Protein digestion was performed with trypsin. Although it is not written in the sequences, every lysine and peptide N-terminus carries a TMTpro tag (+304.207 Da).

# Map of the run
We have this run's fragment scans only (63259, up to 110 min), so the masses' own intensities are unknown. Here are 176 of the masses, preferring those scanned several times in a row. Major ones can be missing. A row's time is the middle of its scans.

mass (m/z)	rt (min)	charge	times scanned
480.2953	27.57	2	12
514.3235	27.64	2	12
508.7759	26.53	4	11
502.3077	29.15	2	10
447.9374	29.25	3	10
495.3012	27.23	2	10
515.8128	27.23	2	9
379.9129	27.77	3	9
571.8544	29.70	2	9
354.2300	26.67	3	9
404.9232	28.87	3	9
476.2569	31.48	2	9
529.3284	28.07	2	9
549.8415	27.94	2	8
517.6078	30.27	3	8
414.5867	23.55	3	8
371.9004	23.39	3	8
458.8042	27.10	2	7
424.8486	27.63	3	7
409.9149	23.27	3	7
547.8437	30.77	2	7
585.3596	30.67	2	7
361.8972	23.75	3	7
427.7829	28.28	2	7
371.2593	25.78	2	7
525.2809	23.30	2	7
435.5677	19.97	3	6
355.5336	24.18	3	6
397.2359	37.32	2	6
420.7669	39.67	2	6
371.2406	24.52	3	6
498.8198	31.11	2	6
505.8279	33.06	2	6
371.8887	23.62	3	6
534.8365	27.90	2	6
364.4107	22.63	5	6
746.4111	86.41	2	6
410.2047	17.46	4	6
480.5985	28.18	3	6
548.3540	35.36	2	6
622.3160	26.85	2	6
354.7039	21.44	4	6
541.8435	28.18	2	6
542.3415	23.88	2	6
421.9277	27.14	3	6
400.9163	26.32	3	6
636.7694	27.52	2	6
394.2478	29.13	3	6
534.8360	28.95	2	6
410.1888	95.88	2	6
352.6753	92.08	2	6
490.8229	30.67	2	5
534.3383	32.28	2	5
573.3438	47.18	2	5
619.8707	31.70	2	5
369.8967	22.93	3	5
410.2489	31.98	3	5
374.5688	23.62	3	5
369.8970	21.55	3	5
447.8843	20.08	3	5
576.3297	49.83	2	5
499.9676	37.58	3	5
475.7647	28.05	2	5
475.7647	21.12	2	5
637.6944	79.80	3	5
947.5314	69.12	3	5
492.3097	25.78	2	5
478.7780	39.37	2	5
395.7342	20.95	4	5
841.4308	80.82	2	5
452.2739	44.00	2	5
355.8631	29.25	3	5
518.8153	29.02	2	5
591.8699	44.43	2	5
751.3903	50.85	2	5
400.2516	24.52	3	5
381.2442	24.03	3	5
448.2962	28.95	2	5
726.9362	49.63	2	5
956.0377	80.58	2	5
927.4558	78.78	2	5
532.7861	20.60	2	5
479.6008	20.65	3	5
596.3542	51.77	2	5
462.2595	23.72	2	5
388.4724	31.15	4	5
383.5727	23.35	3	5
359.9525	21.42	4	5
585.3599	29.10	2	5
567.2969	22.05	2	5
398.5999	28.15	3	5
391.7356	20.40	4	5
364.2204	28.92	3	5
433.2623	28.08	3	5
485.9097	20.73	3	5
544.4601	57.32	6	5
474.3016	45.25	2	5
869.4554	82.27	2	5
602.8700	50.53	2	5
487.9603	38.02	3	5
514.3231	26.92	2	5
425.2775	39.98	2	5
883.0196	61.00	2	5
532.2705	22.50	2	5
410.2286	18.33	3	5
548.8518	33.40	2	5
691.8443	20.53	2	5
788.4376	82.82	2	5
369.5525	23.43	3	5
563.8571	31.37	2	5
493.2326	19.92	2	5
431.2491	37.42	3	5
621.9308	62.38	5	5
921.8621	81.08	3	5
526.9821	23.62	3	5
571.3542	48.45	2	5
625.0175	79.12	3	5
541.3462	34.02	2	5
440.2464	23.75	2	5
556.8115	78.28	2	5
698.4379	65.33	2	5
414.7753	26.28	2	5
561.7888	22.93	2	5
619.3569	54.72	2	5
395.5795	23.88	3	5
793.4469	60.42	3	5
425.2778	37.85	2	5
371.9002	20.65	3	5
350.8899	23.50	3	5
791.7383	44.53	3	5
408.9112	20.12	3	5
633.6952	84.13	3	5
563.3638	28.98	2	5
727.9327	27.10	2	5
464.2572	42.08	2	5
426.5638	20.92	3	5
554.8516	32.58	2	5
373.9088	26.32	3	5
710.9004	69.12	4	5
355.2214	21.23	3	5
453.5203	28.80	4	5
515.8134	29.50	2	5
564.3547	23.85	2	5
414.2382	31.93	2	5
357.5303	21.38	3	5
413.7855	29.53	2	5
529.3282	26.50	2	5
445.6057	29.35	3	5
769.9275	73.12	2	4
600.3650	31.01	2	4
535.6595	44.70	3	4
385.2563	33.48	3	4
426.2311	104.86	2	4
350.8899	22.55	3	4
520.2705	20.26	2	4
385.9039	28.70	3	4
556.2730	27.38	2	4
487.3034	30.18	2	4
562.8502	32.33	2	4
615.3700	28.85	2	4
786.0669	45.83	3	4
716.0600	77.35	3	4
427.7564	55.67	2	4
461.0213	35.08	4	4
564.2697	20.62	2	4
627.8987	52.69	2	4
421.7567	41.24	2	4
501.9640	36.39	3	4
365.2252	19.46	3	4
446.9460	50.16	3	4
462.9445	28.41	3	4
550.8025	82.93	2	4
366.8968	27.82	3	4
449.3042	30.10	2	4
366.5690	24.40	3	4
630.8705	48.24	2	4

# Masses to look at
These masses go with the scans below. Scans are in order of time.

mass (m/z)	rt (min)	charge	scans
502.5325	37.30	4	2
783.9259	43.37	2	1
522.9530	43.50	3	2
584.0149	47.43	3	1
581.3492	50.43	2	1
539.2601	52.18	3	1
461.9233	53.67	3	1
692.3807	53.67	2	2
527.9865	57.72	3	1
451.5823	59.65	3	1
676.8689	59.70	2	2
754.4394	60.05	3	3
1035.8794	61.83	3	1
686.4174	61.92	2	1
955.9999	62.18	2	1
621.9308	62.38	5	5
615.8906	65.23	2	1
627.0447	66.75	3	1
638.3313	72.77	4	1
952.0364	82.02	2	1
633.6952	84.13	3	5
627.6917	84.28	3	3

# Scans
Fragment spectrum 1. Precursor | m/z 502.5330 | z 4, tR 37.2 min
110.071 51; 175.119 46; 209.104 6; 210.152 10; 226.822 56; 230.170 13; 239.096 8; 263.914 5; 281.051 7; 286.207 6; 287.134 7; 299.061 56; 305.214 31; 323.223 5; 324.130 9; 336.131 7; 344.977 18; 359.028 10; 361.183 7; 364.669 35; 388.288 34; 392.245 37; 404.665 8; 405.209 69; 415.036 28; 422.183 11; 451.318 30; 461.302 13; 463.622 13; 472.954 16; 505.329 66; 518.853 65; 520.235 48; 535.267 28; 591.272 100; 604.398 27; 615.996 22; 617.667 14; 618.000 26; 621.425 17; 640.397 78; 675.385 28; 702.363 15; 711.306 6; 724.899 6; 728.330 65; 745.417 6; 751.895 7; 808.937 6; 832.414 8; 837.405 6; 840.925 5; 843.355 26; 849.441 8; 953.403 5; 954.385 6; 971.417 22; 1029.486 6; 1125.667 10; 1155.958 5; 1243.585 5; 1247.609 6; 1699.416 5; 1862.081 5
Proposed peptide: SLVKQDHADTER
Confidence: 0.99
Other possibilities: -
Interpreted peaks: 175.12 -> y1; 405.21 -> y3; 520.24 -> y4; 591.27 -> y5; 728.33 -> y6; 364.67 -> y6^2; 843.36 -> y7; 422.18 -> y7^2; 971.42 -> y8; 702.36 -> y9^2; 751.90 -> y10^2; 392.25 -> b1; 505.33 -> b2; 604.40 -> b3; 518.85 -> b4^2; 640.40 -> b6^2; 472.95 -> b7^3; 287.13 -> y2-NH3; 711.31 -> y6-NH3; 953.40 -> y8-H2O; 954.39 -> y8-NH3; 209.10 -> int. HA; 324.13 -> int. DHA; 110.07 -> imm. H; 305.21 -> whole tag

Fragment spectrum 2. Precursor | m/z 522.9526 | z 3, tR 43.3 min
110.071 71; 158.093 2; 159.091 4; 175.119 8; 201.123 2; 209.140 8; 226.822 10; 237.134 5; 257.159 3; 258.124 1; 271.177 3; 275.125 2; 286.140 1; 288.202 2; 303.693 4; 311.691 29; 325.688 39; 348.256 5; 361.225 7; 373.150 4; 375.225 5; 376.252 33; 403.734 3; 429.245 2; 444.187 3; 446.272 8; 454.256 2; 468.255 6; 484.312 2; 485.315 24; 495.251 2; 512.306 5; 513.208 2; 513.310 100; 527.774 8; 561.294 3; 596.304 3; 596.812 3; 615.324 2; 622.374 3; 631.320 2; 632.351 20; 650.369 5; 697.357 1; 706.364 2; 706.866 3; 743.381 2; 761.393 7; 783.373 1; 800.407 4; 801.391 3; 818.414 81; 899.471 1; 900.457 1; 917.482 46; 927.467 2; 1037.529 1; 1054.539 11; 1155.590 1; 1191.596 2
Proposed peptide: AHHVGEWASLR
Confidence: 0.99
Other possibilities: -
Interpreted peaks: 175.12 -> y1; 288.20 -> y2; 446.27 -> y4; 632.35 -> y5; 761.39 -> y6; 818.41 -> y7; 917.48 -> y8; 1054.54 -> y9; 527.77 -> y9^2; 1191.60 -> y10; 596.30 -> y10^2; 376.25 -> b1; 513.31 -> b2; 257.16 -> b2^2; 650.37 -> b3; 325.69 -> b3^2; 375.23 -> b4^2; 403.73 -> b5^2; 468.26 -> b6^2; 561.29 -> b7^2; 596.81 -> b8^2; 158.09 -> y1-NH3; 271.18 -> y2-NH3; 429.25 -> y4-NH3; 615.32 -> y5-NH3; 743.38 -> y6-H2O; 800.41 -> y7-H2O; 801.39 -> y7-NH3; 899.47 -> y8-H2O; 900.46 -> y8-NH3; 631.32 -> b9-H2O^2; 348.26 -> a1; 485.32 -> a2; 622.37 -> a3; 201.12 -> int. SL; 209.14 -> int. HV-CO; 237.13 -> int. HV; 258.12 -> int. WA; 275.13 -> int. HH; 286.14 -> int. VGE; 373.15 -> int. GEW; 444.19 -> int. GEWA; 110.07 -> imm. H; 159.09 -> imm. W

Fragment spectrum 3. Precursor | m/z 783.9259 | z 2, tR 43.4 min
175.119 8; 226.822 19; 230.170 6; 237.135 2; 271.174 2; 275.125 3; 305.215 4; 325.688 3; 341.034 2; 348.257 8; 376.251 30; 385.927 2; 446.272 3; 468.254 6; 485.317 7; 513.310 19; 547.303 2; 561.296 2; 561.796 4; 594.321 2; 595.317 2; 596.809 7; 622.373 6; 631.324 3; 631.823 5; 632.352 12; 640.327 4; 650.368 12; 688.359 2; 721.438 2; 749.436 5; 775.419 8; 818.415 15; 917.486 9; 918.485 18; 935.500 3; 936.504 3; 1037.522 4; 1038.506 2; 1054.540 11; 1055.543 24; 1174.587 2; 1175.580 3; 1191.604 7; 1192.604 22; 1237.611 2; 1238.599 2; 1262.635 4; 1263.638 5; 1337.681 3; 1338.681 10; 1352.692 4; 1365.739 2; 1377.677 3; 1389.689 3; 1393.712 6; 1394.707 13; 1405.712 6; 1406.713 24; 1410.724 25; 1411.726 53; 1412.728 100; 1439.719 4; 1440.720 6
The same neutral mass as scan 2, at another charge and at about the same time. The peaks in common include that scan's b8^2, y1, y4, y5, y7, y8, y9 and y10.
Proposed peptide: AHHVGEWASLR
Confidence: 0.99
Other possibilities: -
Interpreted peaks: 175.12 -> y1; 446.27 -> y4; 632.35 -> y5; 818.42 -> y7; 917.49 -> y8; 1054.54 -> y9; 1191.60 -> y10; 376.25 -> b1; 513.31 -> b2; 650.37 -> b3; 749.44 -> b4; 935.50 -> b6; 468.25 -> b6^2; 561.30 -> b7^2; 1192.60 -> b8; 596.81 -> b8^2; 640.33 -> b9^2; 271.17 -> y2-NH3; 1037.52 -> y9-NH3; 631.32 -> b9-H2O^2; 348.26 -> a1; 485.32 -> a2; 622.37 -> a3; 721.44 -> a4; 775.42 -> precursor-NH3^2; 305.22 -> whole tag; 631.82 -> b9-H2O^2 iso1; 936.50 -> b6 iso1

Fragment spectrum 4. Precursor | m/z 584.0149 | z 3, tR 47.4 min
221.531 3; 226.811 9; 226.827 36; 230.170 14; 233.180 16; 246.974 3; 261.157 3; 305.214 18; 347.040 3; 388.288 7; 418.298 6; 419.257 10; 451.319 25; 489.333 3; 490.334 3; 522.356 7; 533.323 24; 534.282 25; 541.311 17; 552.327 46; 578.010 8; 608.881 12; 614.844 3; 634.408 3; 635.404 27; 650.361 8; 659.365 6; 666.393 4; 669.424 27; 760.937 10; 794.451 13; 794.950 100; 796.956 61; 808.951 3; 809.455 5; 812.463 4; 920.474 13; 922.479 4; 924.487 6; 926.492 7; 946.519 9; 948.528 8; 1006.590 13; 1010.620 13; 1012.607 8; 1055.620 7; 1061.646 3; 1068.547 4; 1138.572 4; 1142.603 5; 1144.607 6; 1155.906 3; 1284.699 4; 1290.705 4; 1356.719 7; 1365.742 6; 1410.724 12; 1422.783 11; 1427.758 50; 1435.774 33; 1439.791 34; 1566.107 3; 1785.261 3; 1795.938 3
Proposed peptide: NDKDFAK
Confidence: 0.98
Other possibilities: -
Interpreted peaks: 451.32 -> y1; 522.36 -> y2; 669.42 -> y3; 608.88 -> y5^2; 666.39 -> y6^2; 419.26 -> b1; 534.28 -> b2; 541.31 -> b4^2; 614.84 -> b5^2; 650.36 -> b6^2; 578.01 -> precursor-H2O^3; 305.21 -> whole tag

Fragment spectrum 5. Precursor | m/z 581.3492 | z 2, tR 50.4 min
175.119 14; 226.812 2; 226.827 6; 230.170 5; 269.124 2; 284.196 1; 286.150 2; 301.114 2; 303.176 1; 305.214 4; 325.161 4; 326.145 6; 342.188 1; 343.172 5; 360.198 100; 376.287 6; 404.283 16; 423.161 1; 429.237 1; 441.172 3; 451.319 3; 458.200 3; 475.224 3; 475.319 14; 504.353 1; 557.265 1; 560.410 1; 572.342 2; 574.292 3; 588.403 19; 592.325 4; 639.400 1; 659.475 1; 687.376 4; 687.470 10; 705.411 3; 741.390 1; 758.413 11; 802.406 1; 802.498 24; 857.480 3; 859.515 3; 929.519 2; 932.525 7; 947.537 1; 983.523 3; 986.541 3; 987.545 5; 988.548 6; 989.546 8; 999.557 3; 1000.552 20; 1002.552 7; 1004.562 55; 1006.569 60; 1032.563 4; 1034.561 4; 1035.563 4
Proposed peptide: VALVDGQR
Confidence: 0.99
Other possibilities: -
Interpreted peaks: 175.12 -> y1; 303.18 -> y2; 360.20 -> y3; 475.22 -> y4; 574.29 -> y5; 687.38 -> y6; 758.41 -> y7; 404.28 -> b1; 475.32 -> b2; 588.40 -> b3; 687.47 -> b4; 802.50 -> b5; 859.52 -> b6; 286.15 -> y2-NH3; 342.19 -> y3-H2O; 343.17 -> y3-NH3; 458.20 -> y4-NH3; 557.27 -> y5-NH3; 741.39 -> y7-NH3; 376.29 -> a1; 560.41 -> a3; 659.48 -> a4; 572.34 -> precursor-H2O^2; 284.20 -> int. ALV; 301.11 -> int. DGQ; 305.21 -> whole tag

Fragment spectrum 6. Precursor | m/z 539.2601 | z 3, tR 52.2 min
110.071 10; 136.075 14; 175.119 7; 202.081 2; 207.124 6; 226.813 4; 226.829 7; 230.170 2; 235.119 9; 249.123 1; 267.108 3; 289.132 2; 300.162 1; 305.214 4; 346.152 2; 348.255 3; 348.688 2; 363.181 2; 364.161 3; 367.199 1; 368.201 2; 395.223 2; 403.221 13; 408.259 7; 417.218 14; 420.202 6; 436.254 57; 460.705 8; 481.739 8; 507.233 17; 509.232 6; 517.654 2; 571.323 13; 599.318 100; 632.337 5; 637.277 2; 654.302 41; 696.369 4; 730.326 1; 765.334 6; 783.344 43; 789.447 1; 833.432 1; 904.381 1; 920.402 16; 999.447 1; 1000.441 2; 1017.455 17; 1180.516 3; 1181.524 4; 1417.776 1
Proposed peptide: MYPHEFSGGMR
Confidence: 0.99
Other possibilities: -
Interpreted peaks: 175.12 -> y1; 363.18 -> y3; 420.20 -> y4; 507.23 -> y5; 654.30 -> y6; 783.34 -> y7; 920.40 -> y8; 460.71 -> y8^2; 1017.46 -> y9; 509.23 -> y9^2; 1180.52 -> y10; 436.25 -> b1; 599.32 -> b2; 696.37 -> b3; 833.43 -> b4; 417.22 -> b4^2; 481.74 -> b5^2; 289.13 -> y2-NH3; 346.15 -> y3-NH3; 637.28 -> y6-NH3; 765.33 -> y7-H2O; 999.45 -> y9-H2O; 408.26 -> a1; 571.32 -> a2; 202.08 -> int. SGG; 207.12 -> int. PH-CO; 235.12 -> int. PH; 267.11 -> int. HE; 364.16 -> int. PHE; 110.07 -> imm. H; 136.08 -> imm. Y; 305.21 -> whole tag; 1181.52 -> y10 iso1

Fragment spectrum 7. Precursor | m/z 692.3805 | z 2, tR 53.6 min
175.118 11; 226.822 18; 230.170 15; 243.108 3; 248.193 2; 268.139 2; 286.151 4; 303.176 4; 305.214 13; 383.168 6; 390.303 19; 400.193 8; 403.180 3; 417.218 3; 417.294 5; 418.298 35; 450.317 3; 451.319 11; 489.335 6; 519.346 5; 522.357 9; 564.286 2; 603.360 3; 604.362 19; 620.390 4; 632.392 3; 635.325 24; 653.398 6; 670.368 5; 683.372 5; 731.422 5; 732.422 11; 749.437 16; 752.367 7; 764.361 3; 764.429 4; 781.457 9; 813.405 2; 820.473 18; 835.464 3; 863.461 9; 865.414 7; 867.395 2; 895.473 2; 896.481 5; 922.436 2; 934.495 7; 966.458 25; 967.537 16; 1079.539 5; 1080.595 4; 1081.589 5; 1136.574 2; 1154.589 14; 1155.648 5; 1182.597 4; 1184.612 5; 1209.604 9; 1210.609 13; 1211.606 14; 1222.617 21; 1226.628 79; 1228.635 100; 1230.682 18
Proposed peptide: ITTEAFNQR
Confidence: 0.99
Other possibilities: -
Interpreted peaks: 175.12 -> y1; 303.18 -> y2; 417.22 -> y3; 564.29 -> y4; 635.33 -> y5; 764.36 -> y6; 865.41 -> y7; 966.46 -> y8; 418.30 -> b1; 519.35 -> b2; 620.39 -> b3; 749.44 -> b4; 820.47 -> b5; 967.54 -> b6; 1081.59 -> b7; 286.15 -> y2-NH3; 400.19 -> y3-NH3; 731.42 -> b4-H2O; 390.30 -> a1; 683.37 -> precursor-H2O^2; 403.18 -> int. TTEA; 305.21 -> whole tag
Further peaks fit a co-eluting peptide: IADQMAK [z=2] - 451.32 -> y1; 489.34 -> b2; 522.36 -> y2; 604.36 -> b3; 653.40 -> y3; 732.42 -> b4; 781.46 -> y4; 863.46 -> b5; 896.48 -> y5; 934.50 -> b6

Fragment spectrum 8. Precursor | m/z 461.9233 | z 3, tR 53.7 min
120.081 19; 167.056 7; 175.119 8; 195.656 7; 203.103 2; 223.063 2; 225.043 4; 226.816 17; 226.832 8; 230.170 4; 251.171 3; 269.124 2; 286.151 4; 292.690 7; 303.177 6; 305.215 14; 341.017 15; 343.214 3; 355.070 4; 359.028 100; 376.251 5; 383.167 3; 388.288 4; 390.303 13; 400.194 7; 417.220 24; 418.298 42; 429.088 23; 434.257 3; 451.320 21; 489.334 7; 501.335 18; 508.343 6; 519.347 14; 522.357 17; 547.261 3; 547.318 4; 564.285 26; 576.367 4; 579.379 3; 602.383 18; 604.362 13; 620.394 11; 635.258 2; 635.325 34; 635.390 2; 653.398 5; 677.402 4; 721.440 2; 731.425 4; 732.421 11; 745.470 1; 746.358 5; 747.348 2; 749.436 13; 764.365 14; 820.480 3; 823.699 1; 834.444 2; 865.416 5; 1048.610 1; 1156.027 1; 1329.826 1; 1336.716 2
The same neutral mass as scan 7, at another charge and at about the same time. The peaks in common include that scan's b5, y1, y2, y3, y4, y5, y6 and y7.
Proposed peptide: ITTEAFNQR
Confidence: 0.99
Other possibilities: -
Interpreted peaks: 175.12 -> y1; 303.18 -> y2; 417.22 -> y3; 564.29 -> y4; 635.33 -> y5; 764.37 -> y6; 865.42 -> y7; 418.30 -> b1; 519.35 -> b2; 620.39 -> b3; 749.44 -> b4; 820.48 -> b5; 286.15 -> y2-NH3; 400.19 -> y3-NH3; 547.26 -> y4-NH3; 746.36 -> y6-H2O; 747.35 -> y6-NH3; 501.34 -> b2-H2O; 602.38 -> b3-H2O; 731.43 -> b4-H2O; 390.30 -> a1; 721.44 -> a4; 203.10 -> int. TT; 120.08 -> imm. F; 305.22 -> whole tag

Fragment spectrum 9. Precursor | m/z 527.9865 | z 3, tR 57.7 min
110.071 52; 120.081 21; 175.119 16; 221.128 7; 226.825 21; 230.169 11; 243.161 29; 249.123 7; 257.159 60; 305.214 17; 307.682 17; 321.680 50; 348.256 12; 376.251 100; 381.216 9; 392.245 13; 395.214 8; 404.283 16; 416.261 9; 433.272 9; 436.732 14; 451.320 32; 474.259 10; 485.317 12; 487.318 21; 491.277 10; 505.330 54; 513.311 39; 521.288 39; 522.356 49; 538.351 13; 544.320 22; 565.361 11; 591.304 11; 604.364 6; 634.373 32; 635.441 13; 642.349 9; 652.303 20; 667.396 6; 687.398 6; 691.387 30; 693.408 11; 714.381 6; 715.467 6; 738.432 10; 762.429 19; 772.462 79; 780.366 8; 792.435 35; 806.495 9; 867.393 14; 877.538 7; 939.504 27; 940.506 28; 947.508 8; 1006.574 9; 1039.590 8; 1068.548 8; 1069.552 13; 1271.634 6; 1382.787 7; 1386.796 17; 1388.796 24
Proposed peptide: SELQNAIAK
Confidence: 0.99
Other possibilities: -
Interpreted peaks: 451.32 -> y1; 522.36 -> y2; 635.44 -> y3; 392.25 -> b1; 521.29 -> b2; 634.37 -> b3; 762.43 -> b4; 947.51 -> b6; 505.33 -> y2-NH3; 305.21 -> whole tag
Further peaks fit a co-eluting peptide: AHEFTFQQLR [z=3] - 175.12 -> y1; 416.26 -> y3; 513.31 -> b2; 544.32 -> y4; 642.35 -> b3; 691.39 -> y5; 792.44 -> y6; 939.50 -> y7; 1068.55 -> y8

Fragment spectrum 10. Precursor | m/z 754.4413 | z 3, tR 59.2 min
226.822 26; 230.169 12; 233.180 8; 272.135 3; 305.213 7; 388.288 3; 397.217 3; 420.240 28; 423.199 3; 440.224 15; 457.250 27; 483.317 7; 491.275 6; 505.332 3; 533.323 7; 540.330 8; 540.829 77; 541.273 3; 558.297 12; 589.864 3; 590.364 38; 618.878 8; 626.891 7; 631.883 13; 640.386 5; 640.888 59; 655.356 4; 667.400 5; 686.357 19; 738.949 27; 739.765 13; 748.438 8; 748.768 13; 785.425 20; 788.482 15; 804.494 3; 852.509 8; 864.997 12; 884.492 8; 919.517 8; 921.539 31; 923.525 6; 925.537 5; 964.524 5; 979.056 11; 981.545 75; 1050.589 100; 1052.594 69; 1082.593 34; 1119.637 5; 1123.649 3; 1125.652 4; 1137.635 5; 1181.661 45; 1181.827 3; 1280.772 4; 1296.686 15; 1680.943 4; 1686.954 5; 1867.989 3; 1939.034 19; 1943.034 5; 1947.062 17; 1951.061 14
Proposed peptide: DIKDVTPVVQTPANR
Confidence: 0.99
Other possibilities: -
Interpreted peaks: 457.25 -> y4; 558.30 -> y5; 686.36 -> y6; 785.43 -> y7; 884.49 -> y8; 981.55 -> y9; 491.28 -> y9^2; 1082.59 -> y10; 1181.66 -> y11; 1296.69 -> y12; 865.00 -> y13^2; 921.54 -> y14^2; 420.24 -> b1; 533.32 -> b2; 483.32 -> b3^2; 540.83 -> b4^2; 590.36 -> b5^2; 1280.77 -> b6; 640.89 -> b6^2; 738.95 -> b8^2; 788.48 -> b9^2; 852.51 -> b10^2; 272.14 -> y2-NH3; 440.22 -> y4-NH3; 541.27 -> y5-NH3; 964.52 -> y9-NH3; 631.88 -> b6-H2O^2; 505.33 -> a2; 748.44 -> precursor-H2O^3; 748.77 -> precursor-NH3^3; 305.21 -> whole tag

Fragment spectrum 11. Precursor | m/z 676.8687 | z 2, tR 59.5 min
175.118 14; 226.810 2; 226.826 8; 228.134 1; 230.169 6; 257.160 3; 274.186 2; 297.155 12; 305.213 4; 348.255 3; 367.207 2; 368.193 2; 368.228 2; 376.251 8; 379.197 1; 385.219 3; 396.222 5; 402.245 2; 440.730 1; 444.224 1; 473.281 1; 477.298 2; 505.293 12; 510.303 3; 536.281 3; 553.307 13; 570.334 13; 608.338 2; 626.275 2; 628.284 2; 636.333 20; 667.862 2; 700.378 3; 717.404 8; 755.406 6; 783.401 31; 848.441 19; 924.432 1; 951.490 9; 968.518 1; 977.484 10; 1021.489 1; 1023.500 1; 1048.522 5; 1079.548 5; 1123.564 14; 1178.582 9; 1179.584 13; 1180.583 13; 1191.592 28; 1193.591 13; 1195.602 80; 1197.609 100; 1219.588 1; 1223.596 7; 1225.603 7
Proposed peptide: AEMFPAQVR
Confidence: 0.99
Other possibilities: -
Interpreted peaks: 175.12 -> y1; 274.19 -> y2; 402.25 -> y3; 473.28 -> y4; 570.33 -> y5; 717.40 -> y6; 848.44 -> y7; 977.48 -> y8; 376.25 -> b1; 505.29 -> b2; 636.33 -> b3; 783.40 -> b4; 951.49 -> b6; 1079.55 -> b7; 257.16 -> y2-NH3; 385.22 -> y3-NH3; 553.31 -> y5-NH3; 700.38 -> y6-NH3; 348.26 -> a1; 477.30 -> a2; 608.34 -> a3; 755.41 -> a4; 667.86 -> precursor-H2O^2; 297.16 -> int. PAQ; 396.22 -> int. PAQV; 444.22 -> int. FPAQ; 305.21 -> whole tag

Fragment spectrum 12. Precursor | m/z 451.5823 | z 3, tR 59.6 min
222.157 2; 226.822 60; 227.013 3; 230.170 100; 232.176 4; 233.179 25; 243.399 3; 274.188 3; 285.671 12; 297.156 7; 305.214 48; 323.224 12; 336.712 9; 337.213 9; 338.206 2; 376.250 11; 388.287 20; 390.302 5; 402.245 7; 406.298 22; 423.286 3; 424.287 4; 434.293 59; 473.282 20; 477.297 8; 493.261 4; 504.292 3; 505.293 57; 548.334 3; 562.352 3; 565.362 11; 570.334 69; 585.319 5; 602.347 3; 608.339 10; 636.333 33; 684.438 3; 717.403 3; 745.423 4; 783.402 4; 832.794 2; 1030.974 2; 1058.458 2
Same neutral mass as scan 11, in a different charge state and at about the same time. Recurring here: scan 11's b2, b3, b4, y2, y3, y4, y5 and y6.
Proposed peptide: AEMFPAQVR
Confidence: 0.99
Other possibilities: -
Interpreted peaks: 274.19 -> y2; 402.25 -> y3; 473.28 -> y4; 570.33 -> y5; 285.67 -> y5^2; 717.40 -> y6; 376.25 -> b1; 505.29 -> b2; 636.33 -> b3; 783.40 -> b4; 477.30 -> a2; 608.34 -> a3; 297.16 -> int. PAQ; 305.21 -> whole tag

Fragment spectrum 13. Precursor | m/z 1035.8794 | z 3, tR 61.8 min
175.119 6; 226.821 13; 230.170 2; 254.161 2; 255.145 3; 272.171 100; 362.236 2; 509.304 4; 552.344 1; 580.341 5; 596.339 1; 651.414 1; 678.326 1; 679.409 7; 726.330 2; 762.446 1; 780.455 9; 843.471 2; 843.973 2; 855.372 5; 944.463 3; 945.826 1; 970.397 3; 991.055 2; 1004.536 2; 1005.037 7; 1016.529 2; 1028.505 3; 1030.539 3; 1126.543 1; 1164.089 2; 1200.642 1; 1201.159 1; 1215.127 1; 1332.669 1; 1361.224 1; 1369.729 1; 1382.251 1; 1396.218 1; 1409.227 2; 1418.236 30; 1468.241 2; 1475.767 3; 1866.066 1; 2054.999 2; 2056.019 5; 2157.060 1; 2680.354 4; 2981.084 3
Proposed peptide: GFAVTPPELTKDDERYPGHDPR
Confidence: 0.90
Other possibilities: -
Interpreted peaks: 175.12 -> y1; 272.17 -> y2; 678.33 -> y6; 1126.54 -> y9; 362.24 -> b1; 509.30 -> b2; 580.34 -> b3; 679.41 -> b4; 780.46 -> b5; 254.16 -> y2-H2O; 255.15 -> y2-NH3; 762.45 -> b5-H2O; 1409.23 -> b20-NH3^2; 552.34 -> a3; 651.41 -> a4

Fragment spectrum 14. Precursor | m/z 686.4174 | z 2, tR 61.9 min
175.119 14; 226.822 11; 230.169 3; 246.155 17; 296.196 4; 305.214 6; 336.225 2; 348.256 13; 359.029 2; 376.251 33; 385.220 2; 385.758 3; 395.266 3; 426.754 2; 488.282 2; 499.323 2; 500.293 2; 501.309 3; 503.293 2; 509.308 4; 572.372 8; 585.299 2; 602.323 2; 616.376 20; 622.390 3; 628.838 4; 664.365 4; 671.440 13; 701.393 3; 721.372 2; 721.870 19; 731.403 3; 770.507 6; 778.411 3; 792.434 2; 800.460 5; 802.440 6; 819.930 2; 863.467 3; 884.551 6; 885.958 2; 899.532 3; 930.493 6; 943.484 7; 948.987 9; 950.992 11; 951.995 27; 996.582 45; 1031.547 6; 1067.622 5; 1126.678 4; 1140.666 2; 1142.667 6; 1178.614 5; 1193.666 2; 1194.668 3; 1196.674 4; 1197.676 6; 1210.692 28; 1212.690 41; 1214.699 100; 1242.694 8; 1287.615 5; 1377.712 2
Proposed peptide: APVVVNIEAR
Confidence: 0.99
Other possibilities: -
Interpreted peaks: 175.12 -> y1; 246.16 -> y2; 488.28 -> y4; 602.32 -> y5; 701.39 -> y6; 800.46 -> y7; 899.53 -> y8; 996.58 -> y9; 376.25 -> b1; 572.37 -> b3; 671.44 -> b4; 770.51 -> b5; 884.55 -> b6; 1126.68 -> b8; 585.30 -> y5-NH3; 348.26 -> a1; 296.20 -> int. PVV; 395.27 -> int. PVVV; 509.31 -> int. PVVVN; 622.39 -> int. PVVVNI; 305.21 -> whole tag
Further peaks fit a co-eluting peptide: GRYQAFTQADLTNLR [z=3] - 503.29 -> y4; 616.38 -> y5; 731.40 -> y6; 802.44 -> y7; 930.49 -> y8; 1031.55 -> y9; 1178.61 -> y10; 1377.71 -> y12

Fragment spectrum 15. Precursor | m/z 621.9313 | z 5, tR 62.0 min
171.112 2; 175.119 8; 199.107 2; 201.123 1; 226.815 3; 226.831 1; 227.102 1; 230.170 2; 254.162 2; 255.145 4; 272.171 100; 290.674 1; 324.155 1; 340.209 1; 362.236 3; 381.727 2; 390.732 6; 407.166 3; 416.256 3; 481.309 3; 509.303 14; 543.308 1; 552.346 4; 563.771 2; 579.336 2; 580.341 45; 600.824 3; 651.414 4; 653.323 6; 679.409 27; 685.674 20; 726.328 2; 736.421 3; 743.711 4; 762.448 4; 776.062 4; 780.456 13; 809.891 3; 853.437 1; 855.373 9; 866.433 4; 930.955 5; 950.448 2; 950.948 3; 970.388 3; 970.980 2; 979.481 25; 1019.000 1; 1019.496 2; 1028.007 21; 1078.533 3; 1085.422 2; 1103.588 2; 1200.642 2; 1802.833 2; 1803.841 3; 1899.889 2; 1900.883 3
Same neutral mass as scan 13, at another charge and at about the same time. Shared peaks include that scan's b1, b2, b3, b4, b5, y1 and y2.
Proposed peptide: GFAVTPPELTKDDERYPGHDPR
Confidence: 0.90
Other possibilities: -
Interpreted peaks: 175.12 -> y1; 272.17 -> y2; 563.77 -> y9^2; 743.71 -> y16^3; 776.06 -> y17^3; 362.24 -> b1; 509.30 -> b2; 580.34 -> b3; 679.41 -> b4; 780.46 -> b5; 254.16 -> y2-H2O; 255.15 -> y2-NH3; 979.48 -> y8-H2O; 762.45 -> b5-H2O; 481.31 -> a2; 552.35 -> a3; 651.41 -> a4; 171.11 -> int. AV; 199.11 -> int. TP; 201.12 -> int. VT; 227.10 -> int. PE; 324.16 -> int. PPE; 407.17 -> int. PGHD

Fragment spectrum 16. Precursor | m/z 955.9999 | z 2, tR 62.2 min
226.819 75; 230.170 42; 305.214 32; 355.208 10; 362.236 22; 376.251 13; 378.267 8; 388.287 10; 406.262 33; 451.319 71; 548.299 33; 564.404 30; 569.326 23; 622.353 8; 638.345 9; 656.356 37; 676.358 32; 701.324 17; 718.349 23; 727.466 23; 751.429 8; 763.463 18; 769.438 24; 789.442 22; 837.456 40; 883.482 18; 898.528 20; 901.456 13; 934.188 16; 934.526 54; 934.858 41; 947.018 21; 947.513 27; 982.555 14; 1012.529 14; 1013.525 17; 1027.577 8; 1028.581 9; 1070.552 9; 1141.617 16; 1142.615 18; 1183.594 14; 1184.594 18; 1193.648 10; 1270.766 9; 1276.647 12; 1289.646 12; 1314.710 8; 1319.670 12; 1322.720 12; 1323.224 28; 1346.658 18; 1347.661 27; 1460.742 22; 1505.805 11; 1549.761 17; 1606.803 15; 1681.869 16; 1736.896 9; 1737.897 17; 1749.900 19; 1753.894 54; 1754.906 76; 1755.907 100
Proposed peptide: GPYGTVLSNPPYGER
Confidence: 0.55
Other possibilities: GPYGTVISNPPYGER (0.35)
The sequence fits with Ile and with Leu.
Interpreted peaks (first sequence): 718.35 -> y6; 1289.65 -> y12; 1549.76 -> y14; 362.24 -> b1; 622.35 -> b3; 1193.65 -> b9; 1736.90 -> b14; 701.32 -> y6-NH3; 305.21 -> whole tag; 1737.90 -> b14 iso1
Further peaks fit a co-eluting peptide: TYSINEGNYIK [z=2] - 451.32 -> y1; 564.40 -> y2; 569.33 -> b2; 656.36 -> b3; 727.47 -> y3; 769.44 -> b4; 883.48 -> b5; 898.53 -> y5; 1012.53 -> b6; 1027.58 -> y6; 1141.62 -> y7; 1183.59 -> b8; 1346.66 -> b9

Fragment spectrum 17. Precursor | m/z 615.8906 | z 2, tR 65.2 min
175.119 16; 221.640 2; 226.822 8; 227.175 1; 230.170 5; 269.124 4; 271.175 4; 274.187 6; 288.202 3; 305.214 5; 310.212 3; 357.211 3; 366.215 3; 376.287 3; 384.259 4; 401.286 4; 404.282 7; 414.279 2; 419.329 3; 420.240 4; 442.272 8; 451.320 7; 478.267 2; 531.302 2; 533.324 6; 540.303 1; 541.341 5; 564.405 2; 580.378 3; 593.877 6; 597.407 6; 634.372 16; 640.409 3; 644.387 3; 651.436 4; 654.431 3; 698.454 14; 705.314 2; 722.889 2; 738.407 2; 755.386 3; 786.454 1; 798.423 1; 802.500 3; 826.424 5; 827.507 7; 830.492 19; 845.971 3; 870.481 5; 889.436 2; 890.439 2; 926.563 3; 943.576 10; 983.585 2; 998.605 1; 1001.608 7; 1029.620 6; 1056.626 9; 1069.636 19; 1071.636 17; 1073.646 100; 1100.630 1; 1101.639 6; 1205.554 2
Proposed peptide: VETPVLIR
Confidence: 0.99
Other possibilities: -
Interpreted peaks: 175.12 -> y1; 288.20 -> y2; 401.29 -> y3; 597.41 -> y5; 698.45 -> y6; 404.28 -> b1; 533.32 -> b2; 634.37 -> b3; 830.49 -> b5; 943.58 -> b6; 271.18 -> y2-NH3; 384.26 -> y3-NH3; 580.38 -> y5-NH3; 376.29 -> a1; 802.50 -> a5; 310.21 -> int. PVL; 305.21 -> whole tag

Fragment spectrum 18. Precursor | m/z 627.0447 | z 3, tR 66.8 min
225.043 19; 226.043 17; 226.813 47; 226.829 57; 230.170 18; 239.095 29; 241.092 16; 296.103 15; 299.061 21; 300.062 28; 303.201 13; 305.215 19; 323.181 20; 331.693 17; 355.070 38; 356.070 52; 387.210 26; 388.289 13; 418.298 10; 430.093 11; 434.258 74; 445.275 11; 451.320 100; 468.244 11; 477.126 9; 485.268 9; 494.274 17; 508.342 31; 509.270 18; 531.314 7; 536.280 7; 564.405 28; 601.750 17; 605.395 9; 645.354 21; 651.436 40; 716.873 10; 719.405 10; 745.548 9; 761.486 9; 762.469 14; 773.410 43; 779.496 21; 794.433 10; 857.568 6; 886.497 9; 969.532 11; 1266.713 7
Proposed peptide: EPNQLTIQSIK
Confidence: 0.99
Other possibilities: -
Interpreted peaks: 451.32 -> y1; 564.41 -> y2; 651.44 -> y3; 779.50 -> y4; 434.26 -> b1; 531.31 -> b2; 645.35 -> b3; 773.41 -> b4; 886.50 -> b5; 761.49 -> y4-H2O; 762.47 -> y4-NH3; 969.53 -> b6-H2O; 305.22 -> whole tag

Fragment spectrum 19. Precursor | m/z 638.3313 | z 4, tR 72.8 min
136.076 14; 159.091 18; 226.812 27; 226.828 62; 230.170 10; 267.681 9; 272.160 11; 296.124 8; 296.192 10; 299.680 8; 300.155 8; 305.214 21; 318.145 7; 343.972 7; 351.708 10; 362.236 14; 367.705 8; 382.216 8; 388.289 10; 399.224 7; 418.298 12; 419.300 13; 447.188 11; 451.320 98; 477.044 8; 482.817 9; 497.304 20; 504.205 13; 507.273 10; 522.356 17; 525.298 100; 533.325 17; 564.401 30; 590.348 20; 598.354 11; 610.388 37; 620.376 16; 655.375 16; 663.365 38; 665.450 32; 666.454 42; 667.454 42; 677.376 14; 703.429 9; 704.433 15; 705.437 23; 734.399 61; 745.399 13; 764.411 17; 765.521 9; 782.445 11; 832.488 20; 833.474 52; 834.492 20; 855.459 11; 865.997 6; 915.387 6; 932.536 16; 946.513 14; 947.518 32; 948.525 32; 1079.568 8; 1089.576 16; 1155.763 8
Proposed peptide: DSVGAVVM[+15.9949]GPYADLAEGM[+15.9949]K
Confidence: 0.99
Other possibilities: -
Interpreted peaks: 451.32 -> y1; 598.35 -> y2; 299.68 -> y2^2; 655.38 -> y3; 855.46 -> y5; 507.27 -> b2; 663.37 -> b4; 734.40 -> b5; 833.47 -> b6; 932.54 -> b7; 1079.57 -> b8; 267.68 -> y2-CH4SO^2; 300.16 -> int. ADL; 318.15 -> int. GPY; 447.19 -> int. PYAD; 136.08 -> imm. Y; 305.21 -> whole tag

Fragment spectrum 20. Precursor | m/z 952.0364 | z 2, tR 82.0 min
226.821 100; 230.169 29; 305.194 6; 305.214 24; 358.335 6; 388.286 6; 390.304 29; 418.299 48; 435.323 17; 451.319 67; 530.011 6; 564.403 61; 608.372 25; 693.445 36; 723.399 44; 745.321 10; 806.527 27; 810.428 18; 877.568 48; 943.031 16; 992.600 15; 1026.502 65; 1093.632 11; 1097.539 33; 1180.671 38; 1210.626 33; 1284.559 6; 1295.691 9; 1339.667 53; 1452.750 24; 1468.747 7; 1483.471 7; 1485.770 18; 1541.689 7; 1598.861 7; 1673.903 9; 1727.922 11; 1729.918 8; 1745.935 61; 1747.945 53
Proposed peptide: IW[+3.9949]DSTDALELK
Confidence: 0.90
Other possibilities: -
Interpreted peaks: 451.32 -> y1; 564.40 -> y2; 693.45 -> y3; 806.53 -> y4; 877.57 -> y5; 992.60 -> y6; 1093.63 -> y7; 1180.67 -> y8; 1295.69 -> y9; 1485.77 -> y10; 418.30 -> b1; 608.37 -> b2; 723.40 -> b3; 810.43 -> b4; 1026.50 -> b6; 1097.54 -> b7; 1210.63 -> b8; 1339.67 -> b9; 1452.75 -> b10; 1468.75 -> y10-NH3; 390.30 -> a1; 943.03 -> precursor-H2O^2; 305.21 -> whole tag

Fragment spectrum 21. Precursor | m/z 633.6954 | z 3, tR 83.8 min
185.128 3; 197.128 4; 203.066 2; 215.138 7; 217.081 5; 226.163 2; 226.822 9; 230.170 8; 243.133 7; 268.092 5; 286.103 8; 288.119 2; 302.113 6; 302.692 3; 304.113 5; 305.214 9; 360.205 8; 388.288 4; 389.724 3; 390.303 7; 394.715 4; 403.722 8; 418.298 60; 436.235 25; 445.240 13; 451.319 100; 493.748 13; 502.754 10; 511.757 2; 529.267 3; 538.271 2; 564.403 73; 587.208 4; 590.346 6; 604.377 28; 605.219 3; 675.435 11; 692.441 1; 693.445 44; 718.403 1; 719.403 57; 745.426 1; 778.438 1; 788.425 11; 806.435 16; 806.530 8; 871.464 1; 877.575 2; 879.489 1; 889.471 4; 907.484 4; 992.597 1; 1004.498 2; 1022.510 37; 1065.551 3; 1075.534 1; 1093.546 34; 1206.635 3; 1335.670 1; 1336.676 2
Against scan 20, this peptide measures about 3.99 Da lighter. Recurring here: scan 20's b1, y1, y2, y3, y4, y5 and y6. Shifted by that mass: that scan's b2 to 604.38, b3 to 719.40, b4 to 806.44, b6 to 1022.51, b7 to 1093.55.
Proposed peptide: IWDSTDALELK
Confidence: 0.99
Other possibilities: -
Interpreted peaks: 451.32 -> y1; 226.16 -> y1^2; 564.40 -> y2; 693.45 -> y3; 806.53 -> y4; 877.58 -> y5; 992.60 -> y6; 418.30 -> b1; 604.38 -> b2; 719.40 -> b3; 806.44 -> b4; 907.48 -> b5; 1022.51 -> b6; 1093.55 -> b7; 1206.64 -> b8; 1335.67 -> b9; 675.44 -> y3-H2O; 788.43 -> b4-H2O; 889.47 -> b5-H2O; 1004.50 -> b6-H2O; 1075.53 -> b7-H2O; 390.30 -> a1; 778.44 -> a4; 879.49 -> a5; 1065.55 -> a7; 185.13 -> int. AL; 203.07 -> int. DS; 215.14 -> int. LE-CO; 217.08 -> int. TD; 243.13 -> int. LE; 286.10 -> int. DST-H2O; 288.12 -> int. TDA; 302.11 -> int. WD; 304.11 -> int. DST; 305.21 -> whole tag; 1336.68 -> b9 iso1

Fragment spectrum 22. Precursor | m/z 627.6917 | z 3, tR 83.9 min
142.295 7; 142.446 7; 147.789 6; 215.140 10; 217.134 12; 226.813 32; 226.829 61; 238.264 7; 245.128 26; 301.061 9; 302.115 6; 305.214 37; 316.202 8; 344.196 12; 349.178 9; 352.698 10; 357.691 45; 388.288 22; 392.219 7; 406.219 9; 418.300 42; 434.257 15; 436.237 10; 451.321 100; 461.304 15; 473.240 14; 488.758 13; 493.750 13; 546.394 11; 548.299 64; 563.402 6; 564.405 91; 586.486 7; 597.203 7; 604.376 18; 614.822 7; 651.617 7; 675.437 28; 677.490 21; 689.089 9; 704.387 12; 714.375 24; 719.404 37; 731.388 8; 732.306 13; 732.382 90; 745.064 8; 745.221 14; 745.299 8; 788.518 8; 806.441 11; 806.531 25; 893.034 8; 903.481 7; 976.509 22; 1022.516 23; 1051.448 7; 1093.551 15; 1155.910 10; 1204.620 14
Relative to scan 21, this peptide measures about 18.01 Da lighter. Shared peaks include scan 21's b1, b2, b3, b4, b6, b7, y1 and y2. Shifted by that mass: that scan's y3 to 675.44, y4 to 788.52.
Proposed peptide: IWDSTDALE[-18.0106]LK
Confidence: 0.90
Other possibilities: -
Interpreted peaks: 451.32 -> y1; 564.41 -> y2; 675.44 -> y3; 788.52 -> y4; 732.38 -> y10^2; 418.30 -> b1; 604.38 -> b2; 719.40 -> b3; 806.44 -> b4; 1022.52 -> b6; 1093.55 -> b7; 546.39 -> y2-H2O; 305.21 -> whole tag

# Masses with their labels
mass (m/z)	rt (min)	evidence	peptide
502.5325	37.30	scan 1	SLVKQDHADTER
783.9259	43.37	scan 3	AHHVGEWASLR
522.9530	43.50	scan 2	AHHVGEWASLR
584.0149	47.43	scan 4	NDKDFAK
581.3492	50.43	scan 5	VALVDGQR
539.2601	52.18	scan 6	MYPHEFSGGMR
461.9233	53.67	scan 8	ITTEAFNQR
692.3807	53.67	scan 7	ITTEAFNQR
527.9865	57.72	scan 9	SELQNAIAK
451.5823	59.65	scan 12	AEMFPAQVR
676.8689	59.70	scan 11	AEMFPAQVR
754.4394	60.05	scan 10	DIKDVTPVVQTPANR
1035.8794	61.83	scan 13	GFAVTPPELTKDDERYPGHDPR
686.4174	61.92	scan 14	APVVVNIEAR
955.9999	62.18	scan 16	GPYGTVLSNPPYGER (I or L uncertain)
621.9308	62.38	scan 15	GFAVTPPELTKDDERYPGHDPR
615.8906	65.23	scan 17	VETPVLIR
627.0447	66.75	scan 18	EPNQLTIQSIK
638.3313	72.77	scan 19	DSVGAVVM[+15.9949]GPYADLAEGM[+15.9949]K
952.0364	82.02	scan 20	IW[+3.9949]DSTDALELK
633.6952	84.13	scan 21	IWDSTDALELK
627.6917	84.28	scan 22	IWDSTDALE[-18.0106]LK